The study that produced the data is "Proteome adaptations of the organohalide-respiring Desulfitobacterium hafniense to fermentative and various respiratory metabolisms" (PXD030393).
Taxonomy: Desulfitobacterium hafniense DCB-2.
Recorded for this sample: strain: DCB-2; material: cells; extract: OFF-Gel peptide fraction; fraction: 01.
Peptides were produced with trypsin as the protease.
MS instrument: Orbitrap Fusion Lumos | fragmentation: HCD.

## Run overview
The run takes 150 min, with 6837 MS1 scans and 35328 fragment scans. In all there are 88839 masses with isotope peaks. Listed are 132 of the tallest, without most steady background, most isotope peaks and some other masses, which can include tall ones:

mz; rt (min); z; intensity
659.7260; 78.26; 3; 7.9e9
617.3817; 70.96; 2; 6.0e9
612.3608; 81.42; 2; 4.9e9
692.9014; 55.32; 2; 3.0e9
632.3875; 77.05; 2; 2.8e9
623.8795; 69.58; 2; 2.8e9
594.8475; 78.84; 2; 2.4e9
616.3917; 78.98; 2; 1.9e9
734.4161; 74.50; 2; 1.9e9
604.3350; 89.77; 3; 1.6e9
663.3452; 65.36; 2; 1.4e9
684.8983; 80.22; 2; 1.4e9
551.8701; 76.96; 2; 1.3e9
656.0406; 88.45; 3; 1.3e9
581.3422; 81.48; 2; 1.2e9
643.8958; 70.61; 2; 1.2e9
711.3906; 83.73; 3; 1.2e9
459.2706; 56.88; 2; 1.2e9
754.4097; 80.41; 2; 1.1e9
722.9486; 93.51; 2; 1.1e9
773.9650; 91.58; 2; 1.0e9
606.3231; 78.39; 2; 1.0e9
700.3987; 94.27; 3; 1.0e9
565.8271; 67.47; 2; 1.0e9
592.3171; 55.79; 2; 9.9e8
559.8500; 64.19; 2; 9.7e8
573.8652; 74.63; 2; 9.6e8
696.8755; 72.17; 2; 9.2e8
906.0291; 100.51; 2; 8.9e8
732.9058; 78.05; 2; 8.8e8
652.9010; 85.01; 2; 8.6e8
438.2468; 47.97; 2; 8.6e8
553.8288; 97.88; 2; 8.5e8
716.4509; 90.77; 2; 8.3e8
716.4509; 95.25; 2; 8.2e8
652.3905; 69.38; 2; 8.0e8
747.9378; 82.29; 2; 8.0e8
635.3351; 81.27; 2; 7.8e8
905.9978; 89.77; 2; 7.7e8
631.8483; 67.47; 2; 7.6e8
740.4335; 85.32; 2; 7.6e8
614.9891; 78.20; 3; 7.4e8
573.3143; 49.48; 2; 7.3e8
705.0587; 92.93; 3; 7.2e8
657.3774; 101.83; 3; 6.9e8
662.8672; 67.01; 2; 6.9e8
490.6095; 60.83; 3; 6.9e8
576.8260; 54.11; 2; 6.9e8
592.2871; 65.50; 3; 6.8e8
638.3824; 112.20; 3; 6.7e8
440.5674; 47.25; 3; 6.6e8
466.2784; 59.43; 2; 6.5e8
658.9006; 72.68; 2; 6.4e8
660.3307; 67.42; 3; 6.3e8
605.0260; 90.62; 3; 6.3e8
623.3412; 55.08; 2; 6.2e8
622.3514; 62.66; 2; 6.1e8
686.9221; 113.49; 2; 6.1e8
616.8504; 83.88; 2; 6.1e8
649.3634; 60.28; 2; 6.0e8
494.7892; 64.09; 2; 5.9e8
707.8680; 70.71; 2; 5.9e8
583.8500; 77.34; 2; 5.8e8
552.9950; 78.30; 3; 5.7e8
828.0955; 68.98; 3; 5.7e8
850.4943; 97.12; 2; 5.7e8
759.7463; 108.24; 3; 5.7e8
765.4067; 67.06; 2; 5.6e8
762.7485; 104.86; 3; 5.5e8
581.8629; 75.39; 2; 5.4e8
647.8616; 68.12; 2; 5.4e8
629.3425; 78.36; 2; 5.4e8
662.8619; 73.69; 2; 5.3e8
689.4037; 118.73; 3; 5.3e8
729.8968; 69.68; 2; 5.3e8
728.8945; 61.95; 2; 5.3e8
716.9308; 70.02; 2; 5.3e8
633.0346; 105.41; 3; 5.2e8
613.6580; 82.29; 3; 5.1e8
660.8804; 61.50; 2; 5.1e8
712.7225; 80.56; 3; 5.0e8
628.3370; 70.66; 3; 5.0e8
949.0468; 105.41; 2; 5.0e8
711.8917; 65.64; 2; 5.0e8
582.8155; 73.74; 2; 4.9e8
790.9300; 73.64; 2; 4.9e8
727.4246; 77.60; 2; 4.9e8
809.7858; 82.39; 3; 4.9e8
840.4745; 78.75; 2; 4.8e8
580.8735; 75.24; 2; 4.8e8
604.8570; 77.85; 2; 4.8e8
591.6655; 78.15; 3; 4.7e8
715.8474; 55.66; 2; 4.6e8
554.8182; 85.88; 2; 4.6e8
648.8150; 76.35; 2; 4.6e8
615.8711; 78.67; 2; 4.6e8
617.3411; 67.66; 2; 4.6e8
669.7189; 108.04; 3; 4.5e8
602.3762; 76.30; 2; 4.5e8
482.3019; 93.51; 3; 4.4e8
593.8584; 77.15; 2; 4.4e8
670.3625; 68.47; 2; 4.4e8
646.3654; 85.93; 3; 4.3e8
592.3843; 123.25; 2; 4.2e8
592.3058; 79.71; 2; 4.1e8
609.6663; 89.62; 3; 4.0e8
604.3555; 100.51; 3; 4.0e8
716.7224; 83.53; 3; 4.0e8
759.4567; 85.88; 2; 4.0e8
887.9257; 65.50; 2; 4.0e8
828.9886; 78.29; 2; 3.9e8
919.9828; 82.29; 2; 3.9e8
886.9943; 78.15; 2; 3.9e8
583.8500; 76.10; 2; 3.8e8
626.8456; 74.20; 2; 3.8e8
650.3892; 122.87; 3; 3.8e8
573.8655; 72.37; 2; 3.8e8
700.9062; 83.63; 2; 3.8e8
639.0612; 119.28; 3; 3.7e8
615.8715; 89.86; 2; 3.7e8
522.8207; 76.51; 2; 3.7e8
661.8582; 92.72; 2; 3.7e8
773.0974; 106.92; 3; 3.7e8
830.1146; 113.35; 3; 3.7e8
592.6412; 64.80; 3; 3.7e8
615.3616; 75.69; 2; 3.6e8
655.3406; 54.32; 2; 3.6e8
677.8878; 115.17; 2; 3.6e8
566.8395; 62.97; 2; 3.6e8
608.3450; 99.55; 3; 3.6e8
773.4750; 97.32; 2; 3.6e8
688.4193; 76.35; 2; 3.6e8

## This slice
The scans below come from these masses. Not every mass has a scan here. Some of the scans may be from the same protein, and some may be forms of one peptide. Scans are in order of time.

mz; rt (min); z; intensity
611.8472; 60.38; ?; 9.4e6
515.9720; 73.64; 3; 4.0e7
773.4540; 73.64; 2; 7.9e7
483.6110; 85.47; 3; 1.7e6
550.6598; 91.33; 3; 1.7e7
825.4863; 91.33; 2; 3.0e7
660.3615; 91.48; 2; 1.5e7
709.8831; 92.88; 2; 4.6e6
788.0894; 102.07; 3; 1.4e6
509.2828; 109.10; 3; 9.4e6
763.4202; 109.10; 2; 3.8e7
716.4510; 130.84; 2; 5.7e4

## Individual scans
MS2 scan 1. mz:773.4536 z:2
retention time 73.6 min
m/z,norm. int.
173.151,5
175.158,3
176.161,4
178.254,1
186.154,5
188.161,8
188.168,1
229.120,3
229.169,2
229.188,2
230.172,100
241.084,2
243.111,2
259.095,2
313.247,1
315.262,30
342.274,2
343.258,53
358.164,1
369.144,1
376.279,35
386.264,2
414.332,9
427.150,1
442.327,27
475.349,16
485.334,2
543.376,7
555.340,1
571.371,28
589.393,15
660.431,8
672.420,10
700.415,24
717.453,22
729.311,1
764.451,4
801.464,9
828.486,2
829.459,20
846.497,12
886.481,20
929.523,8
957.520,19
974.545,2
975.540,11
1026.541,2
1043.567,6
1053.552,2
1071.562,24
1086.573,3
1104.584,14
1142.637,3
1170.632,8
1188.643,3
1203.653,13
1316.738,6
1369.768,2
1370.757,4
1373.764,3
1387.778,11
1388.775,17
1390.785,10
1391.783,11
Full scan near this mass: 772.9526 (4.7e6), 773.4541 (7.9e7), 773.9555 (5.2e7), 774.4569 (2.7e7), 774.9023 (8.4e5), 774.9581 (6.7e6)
Hits:
- (+229.16)-LVEEEGANVK(+229.16): almost certain
From: Pyruvate kinase (Dhaf_2755, B8FWG8)
Ion assignments: 229.120 int. VE, 230.172 cleaved tag, 241.084 int. EE-H2O, 243.111 int. GAN, 259.095 int. EE, 315.262 a_1+, 343.258 b_1+, 358.164 int. VEE, 376.279 y_1+, 414.332 a_2+, 442.327 b_2+, 475.349 y_2+, 543.376 a_3+, 571.371 b_3+, 589.393 y_3+, 660.431 y_4+, 672.420 a_4+, 700.415 b_4+, 717.453 y_5+, 764.451 p-H2O++, 801.464 a_5+, 828.486 y_6-H2O+, 829.459 b_5+, 846.497 y_6+, 886.481 b_6+, 929.523 a_7+, 957.520 b_7+, 975.540 y_7+, 1043.567 a_8+, 1053.552 b_8-H2O+, 1071.562 b_8+, 1086.573 y_8-H2O+, 1104.584 y_8+, 1142.637 a_9+, 1170.632 b_9+, 1203.653 y_9+

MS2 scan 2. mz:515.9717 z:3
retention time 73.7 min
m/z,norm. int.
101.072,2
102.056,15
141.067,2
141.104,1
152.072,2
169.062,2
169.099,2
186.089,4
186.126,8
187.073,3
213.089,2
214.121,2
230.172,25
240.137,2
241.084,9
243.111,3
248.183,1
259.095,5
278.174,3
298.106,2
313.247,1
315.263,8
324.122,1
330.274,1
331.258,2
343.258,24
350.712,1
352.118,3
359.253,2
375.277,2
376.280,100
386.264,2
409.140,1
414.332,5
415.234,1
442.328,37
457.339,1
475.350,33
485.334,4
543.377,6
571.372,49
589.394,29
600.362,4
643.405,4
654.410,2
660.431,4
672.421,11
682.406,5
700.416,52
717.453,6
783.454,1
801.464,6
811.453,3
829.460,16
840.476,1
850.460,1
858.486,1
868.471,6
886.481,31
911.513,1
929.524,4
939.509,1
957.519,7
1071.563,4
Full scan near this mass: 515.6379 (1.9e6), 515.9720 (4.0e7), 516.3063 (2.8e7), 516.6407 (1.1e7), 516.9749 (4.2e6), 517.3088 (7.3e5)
Same neutral mass as scan 1, at another charge and at about the same time. Recurring here: scan 1's b_6+, b_7+, b_8+, y_1+, y_2+, y_3+, y_4+ and y_5+.
Hits:
- (+229.16)-LVEEEGANVK(+229.16): almost certain
From: Pyruvate kinase (Dhaf_2755, B8FWG8)
Ion assignments: 102.056 Imm-E, 169.062 int. EG-H2O, 186.089 int. AN, 186.126 int. NV-CO, 187.073 int. EG, 214.121 int. NV, 230.172 cleaved tag, 241.084 int. EE-H2O, 243.111 int. GAN, 259.095 int. EE, 315.263 a_1+, 343.258 b_1+, 359.253 y_1-NH3+, 376.280 y_1+, 414.332 a_2+, 442.328 b_2+, 457.339 y_2-H2O+, 475.350 y_2+, 543.377 a_3+, 571.372 b_3+, 589.394 y_3+, 643.405 y_4-NH3+, 660.431 y_4+, 672.421 a_4+, 682.406 b_4-H2O+, 700.416 b_4+, 717.453 y_5+, 801.464 a_5+, 811.453 b_5-H2O+, 829.460 b_5+, 858.486 a_6+, 868.471 b_6-H2O+, 886.481 b_6+, 929.524 a_7+, 939.509 b_7-H2O+, 957.519 b_7+, 1071.563 b_8+

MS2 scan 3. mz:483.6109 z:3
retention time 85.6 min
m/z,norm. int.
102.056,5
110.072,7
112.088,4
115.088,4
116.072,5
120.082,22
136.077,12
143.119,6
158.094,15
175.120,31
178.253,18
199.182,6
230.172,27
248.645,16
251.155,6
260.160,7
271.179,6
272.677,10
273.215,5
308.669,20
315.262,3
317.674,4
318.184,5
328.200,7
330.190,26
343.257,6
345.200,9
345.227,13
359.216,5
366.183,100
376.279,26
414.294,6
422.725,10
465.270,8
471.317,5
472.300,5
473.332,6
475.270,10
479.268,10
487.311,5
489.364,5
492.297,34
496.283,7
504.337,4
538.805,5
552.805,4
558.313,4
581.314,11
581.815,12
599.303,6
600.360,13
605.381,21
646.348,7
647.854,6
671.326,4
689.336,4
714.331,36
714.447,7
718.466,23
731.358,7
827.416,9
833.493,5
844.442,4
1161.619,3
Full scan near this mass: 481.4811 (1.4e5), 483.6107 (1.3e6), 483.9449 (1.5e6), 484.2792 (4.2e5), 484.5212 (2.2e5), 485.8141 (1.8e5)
Hits:
- (+229.16)-DRDDIIFGLR: almost certain
From: Pyruvate kinase (Dhaf_2755, B8FWG8)
Ion assignments: 112.088 Imm-R-NH3, 120.082 Imm-F, 158.094 y_1-NH3+, 175.120 y_1+, 230.172 cleaved tag, 251.155 b_2++, 271.179 y_2-NH3+, 308.669 b_3++, 318.184 int. IFG, 328.200 y_3-NH3+, 345.200 b_1+, 345.227 y_3+, 366.183 b_4++, 422.725 b_5++, 475.270 y_4-NH3+, 479.268 b_6++, 492.297 y_4+, 552.805 b_7++, 581.314 b_8++, 581.815 b_8++ M+1, 599.303 b_3-NH3+, 605.381 y_5+, 714.331 b_4-NH3+, 718.466 y_6+, 731.358 b_4+, 827.416 b_5-NH3+, 833.493 y_7+, 844.442 b_5+, 1161.619 b_8+

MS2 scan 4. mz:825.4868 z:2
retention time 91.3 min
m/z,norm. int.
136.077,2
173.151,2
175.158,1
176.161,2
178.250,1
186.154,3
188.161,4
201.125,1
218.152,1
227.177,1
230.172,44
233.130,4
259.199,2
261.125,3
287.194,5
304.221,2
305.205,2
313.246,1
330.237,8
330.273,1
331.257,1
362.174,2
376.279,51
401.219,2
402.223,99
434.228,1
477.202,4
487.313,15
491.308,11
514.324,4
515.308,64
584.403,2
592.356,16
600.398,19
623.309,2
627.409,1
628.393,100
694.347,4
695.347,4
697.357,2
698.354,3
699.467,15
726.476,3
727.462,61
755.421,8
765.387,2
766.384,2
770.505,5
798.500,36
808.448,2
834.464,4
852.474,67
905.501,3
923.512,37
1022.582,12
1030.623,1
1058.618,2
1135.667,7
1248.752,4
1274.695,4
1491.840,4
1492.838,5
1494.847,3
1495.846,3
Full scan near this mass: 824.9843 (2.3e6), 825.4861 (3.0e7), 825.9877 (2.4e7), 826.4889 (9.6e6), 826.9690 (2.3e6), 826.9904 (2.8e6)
Hits:
- (+229.16)-GDILVAPYTDK(+229.16): almost certain
From: Pyruvate kinase (Dhaf_2755, B8FWG8)
Ion assignments: 136.077 Imm-Y, 227.177 int. IL, 230.172 cleaved tag, 233.130 int. PY-CO, 259.199 a_1+, 261.125 int. PY, 287.194 b_1+, 362.174 int. PYT, 376.279 y_1+, 402.223 b_2+, 477.202 int. PYTD, 487.313 a_3+, 491.308 y_2+, 515.308 b_3+, 592.356 y_3+, 600.398 a_4+, 628.393 b_4+, 699.467 a_5+, 727.462 b_5+, 755.421 y_4+, 770.505 a_6+, 798.500 b_6+, 834.464 y_5-H2O+, 852.474 y_5+, 905.501 y_6-H2O+, 923.512 y_6+, 1022.582 y_7+, 1030.623 a_8+, 1058.618 b_8+, 1135.667 y_8+, 1248.752 y_9+, 1274.695 b_10+

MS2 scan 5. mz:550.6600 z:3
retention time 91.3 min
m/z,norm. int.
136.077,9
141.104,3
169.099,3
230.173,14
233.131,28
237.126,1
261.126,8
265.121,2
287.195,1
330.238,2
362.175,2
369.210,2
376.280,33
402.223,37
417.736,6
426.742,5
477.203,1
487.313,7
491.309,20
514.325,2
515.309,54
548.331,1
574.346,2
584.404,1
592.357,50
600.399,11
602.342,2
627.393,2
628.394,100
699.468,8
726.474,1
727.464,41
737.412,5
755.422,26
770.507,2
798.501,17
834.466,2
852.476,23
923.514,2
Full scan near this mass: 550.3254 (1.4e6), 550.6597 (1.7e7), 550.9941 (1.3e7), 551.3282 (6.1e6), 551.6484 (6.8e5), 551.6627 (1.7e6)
The same neutral mass as scan 4, in a different charge state and at about the same time. The peaks in common include scan 4's b_5+, b_6+, y_1+, y_2+, y_3+, y_4+, y_5+ and y_6+.
Hits:
- (+229.16)-GDILVAPYTDK(+229.16): almost certain
From: Pyruvate kinase (Dhaf_2755, B8FWG8)
Ion assignments: 136.077 Imm-Y, 141.104 int. AP-CO, 169.099 int. AP, 230.173 cleaved tag, 233.131 int. PY-CO, 237.126 int. YT-CO, 261.126 int. PY, 265.121 int. YT, 287.195 b_1+, 362.175 int. PYT, 369.210 y_4-H2O++, 376.280 y_1+, 402.223 b_2+, 417.736 y_5-H2O++, 426.742 y_5++, 477.203 int. PYTD, 487.313 a_3+, 491.309 y_2+, 515.309 b_3+, 574.346 y_3-H2O+, 592.357 y_3+, 600.399 a_4+, 628.394 b_4+, 699.468 a_5+, 727.464 b_5+, 737.412 y_4-H2O+, 755.422 y_4+, 770.507 a_6+, 798.501 b_6+, 834.466 y_5-H2O+, 852.476 y_5+, 923.514 y_6+

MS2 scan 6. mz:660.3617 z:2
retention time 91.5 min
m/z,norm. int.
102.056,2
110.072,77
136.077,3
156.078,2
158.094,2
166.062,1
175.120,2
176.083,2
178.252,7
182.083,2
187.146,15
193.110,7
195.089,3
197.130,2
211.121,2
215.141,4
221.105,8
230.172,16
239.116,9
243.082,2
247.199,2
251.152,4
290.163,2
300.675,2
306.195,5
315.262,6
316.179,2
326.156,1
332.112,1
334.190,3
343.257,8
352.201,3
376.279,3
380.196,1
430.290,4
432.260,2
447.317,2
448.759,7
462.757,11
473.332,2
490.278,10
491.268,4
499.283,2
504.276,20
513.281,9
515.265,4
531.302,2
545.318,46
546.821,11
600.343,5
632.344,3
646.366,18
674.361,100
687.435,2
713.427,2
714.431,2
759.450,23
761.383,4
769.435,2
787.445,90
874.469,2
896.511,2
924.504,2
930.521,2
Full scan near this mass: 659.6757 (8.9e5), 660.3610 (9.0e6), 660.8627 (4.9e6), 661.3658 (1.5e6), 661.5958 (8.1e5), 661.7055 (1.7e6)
Hits:
- (+229.16)-ISDELHTLY: almost certain
From: Uncharacterized protein (Dhaf_2184, B8FSK7)
Ion assignments: 102.056 Imm-E, 110.072 Imm-H, 136.077 Imm-Y, 182.083 y_1+, 187.146 int. TL-CO, 197.130 int. TL-H2O, 211.121 int. HT-CO, 215.141 int. TL, 221.105 int. HT-H2O, 230.172 cleaved tag, 239.116 int. HT, 251.152 int. LH, 315.262 a_1+, 332.112 int. SDE, 334.190 int. LHT-H2O, 343.257 b_1+, 352.201 int. LHT, 380.196 int. ELH, 430.290 b_2+, 462.757 b_6++, 504.276 b_7-H2O++, 513.281 b_7++, 515.265 y_4-H2O+, 545.318 b_3+, 646.366 y_5+, 674.361 b_4+, 759.450 a_5+, 769.435 b_5-H2O+, 787.445 b_5+, 896.511 a_6+, 924.504 b_6+

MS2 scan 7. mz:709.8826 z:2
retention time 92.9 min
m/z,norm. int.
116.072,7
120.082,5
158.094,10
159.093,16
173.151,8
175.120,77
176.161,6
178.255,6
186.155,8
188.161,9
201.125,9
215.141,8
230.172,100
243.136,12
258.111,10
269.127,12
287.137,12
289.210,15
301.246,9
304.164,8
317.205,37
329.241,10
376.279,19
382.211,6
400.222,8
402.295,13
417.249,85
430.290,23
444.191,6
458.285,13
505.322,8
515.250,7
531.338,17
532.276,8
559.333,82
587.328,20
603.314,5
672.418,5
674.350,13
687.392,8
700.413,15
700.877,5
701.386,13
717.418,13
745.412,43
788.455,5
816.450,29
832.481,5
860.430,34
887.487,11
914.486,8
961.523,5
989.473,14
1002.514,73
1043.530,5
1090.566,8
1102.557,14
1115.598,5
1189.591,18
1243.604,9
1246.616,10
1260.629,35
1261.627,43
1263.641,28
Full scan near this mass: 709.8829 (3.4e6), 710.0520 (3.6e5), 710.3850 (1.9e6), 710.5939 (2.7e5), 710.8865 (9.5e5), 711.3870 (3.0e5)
Hits:
- (+229.16)-SLEWAADLER: almost certain
From: Uncharacterized protein (Dhaf_2184, B8FSK7)
Ion assignments: 158.094 y_1-NH3+, 159.093 Imm-W, 175.120 y_1+, 215.141 int. LE-CO, 230.172 cleaved tag, 243.136 int. LE, 258.111 int. AAD, 287.137 y_2-NH3+, 289.210 a_1+, 304.164 y_2+, 317.205 b_1+, 400.222 y_3-NH3+, 402.295 a_2+, 417.249 y_3+, 430.290 b_2+, 444.191 int. WAAD, 515.250 y_4-NH3+, 531.338 a_3+, 532.276 y_4+, 559.333 b_3+, 603.314 y_5+, 674.350 y_6+, 700.877 p-H2O++, 717.418 a_4+, 745.412 b_4+, 788.455 a_5+, 816.450 b_5+, 860.430 y_7+, 887.487 b_6+, 989.473 y_8+, 1002.514 b_7+, 1102.557 y_9+, 1115.598 b_8+

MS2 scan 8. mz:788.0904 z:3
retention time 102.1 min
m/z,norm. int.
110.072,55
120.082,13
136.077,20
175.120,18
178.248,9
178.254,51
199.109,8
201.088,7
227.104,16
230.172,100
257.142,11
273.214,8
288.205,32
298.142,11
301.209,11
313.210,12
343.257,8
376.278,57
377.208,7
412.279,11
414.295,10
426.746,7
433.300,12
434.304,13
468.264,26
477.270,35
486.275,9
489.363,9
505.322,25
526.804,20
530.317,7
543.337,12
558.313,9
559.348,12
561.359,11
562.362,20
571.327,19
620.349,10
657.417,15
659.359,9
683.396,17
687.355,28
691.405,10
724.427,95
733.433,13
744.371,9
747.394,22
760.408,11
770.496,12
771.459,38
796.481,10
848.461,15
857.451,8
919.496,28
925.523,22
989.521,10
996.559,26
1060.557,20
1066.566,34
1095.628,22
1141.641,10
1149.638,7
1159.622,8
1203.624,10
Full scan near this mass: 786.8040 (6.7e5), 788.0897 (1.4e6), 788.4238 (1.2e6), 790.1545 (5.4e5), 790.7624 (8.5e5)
Hits:
- (+229.16)-ALEM(+15.99)GLEAVHFADLDEK(+229.16): almost certain
From: Dipicolinic acid synthetase, A subunit (Dhaf_3662, B8FQZ2)
Ion assignments: 110.072 Imm-H, 120.082 Imm-F, 230.172 cleaved tag, 273.214 a_1+, 301.209 b_1+, 376.278 y_1+, 414.295 b_2+, 505.322 y_2+, 543.337 b_3+, 620.349 y_3+, 683.396 b_5-CH4SO+, 733.433 y_4+, 747.394 b_5+, 796.481 b_6-CH4SO+, 848.461 y_5+, 919.496 y_6+, 925.523 b_7-CH4SO+, 989.521 b_7+, 996.559 b_8-CH4SO+, 1060.557 b_8+, 1066.566 y_7+, 1095.628 b_9-CH4SO+, 1159.622 b_9+, 1203.624 y_8+

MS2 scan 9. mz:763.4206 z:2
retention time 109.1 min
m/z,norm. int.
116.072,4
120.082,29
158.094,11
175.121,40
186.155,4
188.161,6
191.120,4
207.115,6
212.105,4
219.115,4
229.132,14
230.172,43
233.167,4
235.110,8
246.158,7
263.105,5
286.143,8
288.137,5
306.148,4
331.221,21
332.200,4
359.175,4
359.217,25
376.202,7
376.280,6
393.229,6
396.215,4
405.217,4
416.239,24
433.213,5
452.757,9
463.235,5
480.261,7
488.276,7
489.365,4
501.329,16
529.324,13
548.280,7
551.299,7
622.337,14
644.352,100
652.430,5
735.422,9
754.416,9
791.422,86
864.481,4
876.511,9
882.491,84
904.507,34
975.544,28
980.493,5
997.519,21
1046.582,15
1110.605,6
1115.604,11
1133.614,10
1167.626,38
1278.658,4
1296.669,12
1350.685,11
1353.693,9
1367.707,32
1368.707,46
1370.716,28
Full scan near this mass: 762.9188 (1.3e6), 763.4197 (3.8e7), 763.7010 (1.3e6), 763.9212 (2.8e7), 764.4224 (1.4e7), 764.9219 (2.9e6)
Hits:
- (+229.16)-EGIDFIAASFAR: almost certain
From: Pyruvate kinase (Dhaf_2755, B8FWG8)
Ion assignments: 120.082 Imm-F, 158.094 y_1-NH3+, 175.121 y_1+, 191.120 int. FA-CO, 207.115 int. SF-CO, 219.115 int. FA, 229.132 y_2-NH3+, 230.172 cleaved tag, 235.110 int. SF, 246.158 y_2+, 263.105 int. DF, 286.143 int. GID, 288.137 int. ASF-H2O, 306.148 int. ASF, 331.221 a_1+, 332.200 int. FIA, 359.217 b_1+, 376.202 y_3-NH3+, 393.229 y_3+, 416.239 b_2+, 433.213 int. GIDF, 463.235 y_4-NH3+, 480.261 y_4+, 501.329 a_3+, 529.324 b_3+, 551.299 y_5+, 622.337 y_6+, 644.352 b_4+, 735.422 y_7+, 754.416 p-H2O++, 791.422 b_5+, 864.481 y_8-H2O+, 876.511 a_6+, 882.491 y_8+, 904.507 b_6+, 975.544 b_7+, 980.493 y_9-NH3+, 997.519 y_9+, 1046.582 b_8+, 1110.605 y_10+, 1115.604 b_9-H2O+, 1133.614 b_9+, 1167.626 y_11+

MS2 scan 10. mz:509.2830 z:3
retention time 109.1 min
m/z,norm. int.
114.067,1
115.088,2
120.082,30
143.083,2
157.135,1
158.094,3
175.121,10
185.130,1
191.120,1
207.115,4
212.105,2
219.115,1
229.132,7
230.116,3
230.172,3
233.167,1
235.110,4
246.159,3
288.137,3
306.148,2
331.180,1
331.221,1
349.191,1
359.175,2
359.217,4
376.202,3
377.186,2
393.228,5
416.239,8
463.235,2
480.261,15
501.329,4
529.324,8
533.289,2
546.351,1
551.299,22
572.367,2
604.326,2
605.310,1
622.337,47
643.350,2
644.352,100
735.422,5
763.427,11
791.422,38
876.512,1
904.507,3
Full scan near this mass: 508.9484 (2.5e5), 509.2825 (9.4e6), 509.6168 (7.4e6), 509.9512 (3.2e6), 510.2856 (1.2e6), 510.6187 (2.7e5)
Same neutral mass as scan 9, in a different charge state and at about the same time. Recurring here: that scan's b_6+, y_1+, y_2+, y_3+, y_4+, y_5+, y_6+ and y_7+.
Hits:
- (+229.16)-EGIDFIAASFAR: almost certain
From: Pyruvate kinase (Dhaf_2755, B8FWG8)
Ion assignments: 115.088 int. AA-CO, 120.082 Imm-F, 143.083 int. AA, 157.135 int. IA-CO, 158.094 y_1-NH3+, 175.121 y_1+, 185.130 int. IA, 191.120 int. FA-CO, 207.115 int. SF-CO, 212.105 int. AAS-H2O, 219.115 int. FA, 229.132 y_2-NH3+, 230.116 int. AAS, 230.172 cleaved tag, 235.110 int. SF, 246.159 y_2+, 288.137 int. ASF-H2O, 306.148 int. ASF, 331.221 a_1+, 359.217 b_1+, 376.202 y_3-NH3+, 377.186 int. AASF, 393.228 y_3+, 416.239 b_2+, 463.235 y_4-NH3+, 480.261 y_4+, 501.329 a_3+, 529.324 b_3+, 533.289 y_5-H2O+, 551.299 y_5+, 604.326 y_6-H2O+, 605.310 y_6-NH3+, 622.337 y_6+, 644.352 b_4+, 735.422 y_7+, 763.427 p++, 791.422 b_5+, 876.512 a_6+, 904.507 b_6+

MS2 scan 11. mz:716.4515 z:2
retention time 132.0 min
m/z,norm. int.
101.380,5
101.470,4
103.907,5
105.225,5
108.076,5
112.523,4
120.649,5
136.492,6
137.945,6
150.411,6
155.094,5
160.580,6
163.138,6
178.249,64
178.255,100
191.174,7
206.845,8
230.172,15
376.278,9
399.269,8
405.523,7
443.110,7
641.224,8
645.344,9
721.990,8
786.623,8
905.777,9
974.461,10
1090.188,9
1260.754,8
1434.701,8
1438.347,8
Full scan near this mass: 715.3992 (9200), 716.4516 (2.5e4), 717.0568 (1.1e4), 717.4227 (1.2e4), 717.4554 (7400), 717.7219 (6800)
Hits: no confident match

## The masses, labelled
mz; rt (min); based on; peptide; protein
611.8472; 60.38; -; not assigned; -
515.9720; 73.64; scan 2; (+229.16)-LVEEEGANVK(+229.16); Pyruvate kinase (B8FWG8)
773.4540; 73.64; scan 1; (+229.16)-LVEEEGANVK(+229.16); Pyruvate kinase (B8FWG8)
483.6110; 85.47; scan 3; (+229.16)-DRDDIIFGLR; Pyruvate kinase (B8FWG8)
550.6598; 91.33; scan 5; (+229.16)-GDILVAPYTDK(+229.16); Pyruvate kinase (B8FWG8)
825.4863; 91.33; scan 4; (+229.16)-GDILVAPYTDK(+229.16); Pyruvate kinase (B8FWG8)
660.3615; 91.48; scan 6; (+229.16)-ISDELHTLY; Uncharacterized protein (B8FSK7)
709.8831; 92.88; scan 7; (+229.16)-SLEWAADLER; Uncharacterized protein (B8FSK7)
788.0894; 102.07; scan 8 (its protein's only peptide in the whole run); (+229.16)-ALEM(+15.99)GLEAVHFADLDEK(+229.16); Dipicolinic acid synthetase, A subunit (B8FQZ2) (rests on one peptide)
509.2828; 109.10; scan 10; (+229.16)-EGIDFIAASFAR; Pyruvate kinase (B8FWG8)
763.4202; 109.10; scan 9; (+229.16)-EGIDFIAASFAR; Pyruvate kinase (B8FWG8)
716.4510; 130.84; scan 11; not assigned; -

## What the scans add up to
- Scans 1, 2, 3, 4, 5, 9 and 10: 4 peptides of Pyruvate kinase (Dhaf_2755, B8FWG8). These scans cover residues 173-194, 205-214 and 499-509 of its 577 residues.
- Scans 6 and 7: 2 peptides of Uncharacterized protein (Dhaf_2184, B8FSK7). These scans cover residues 317-326 and 573-581 of its 709 residues.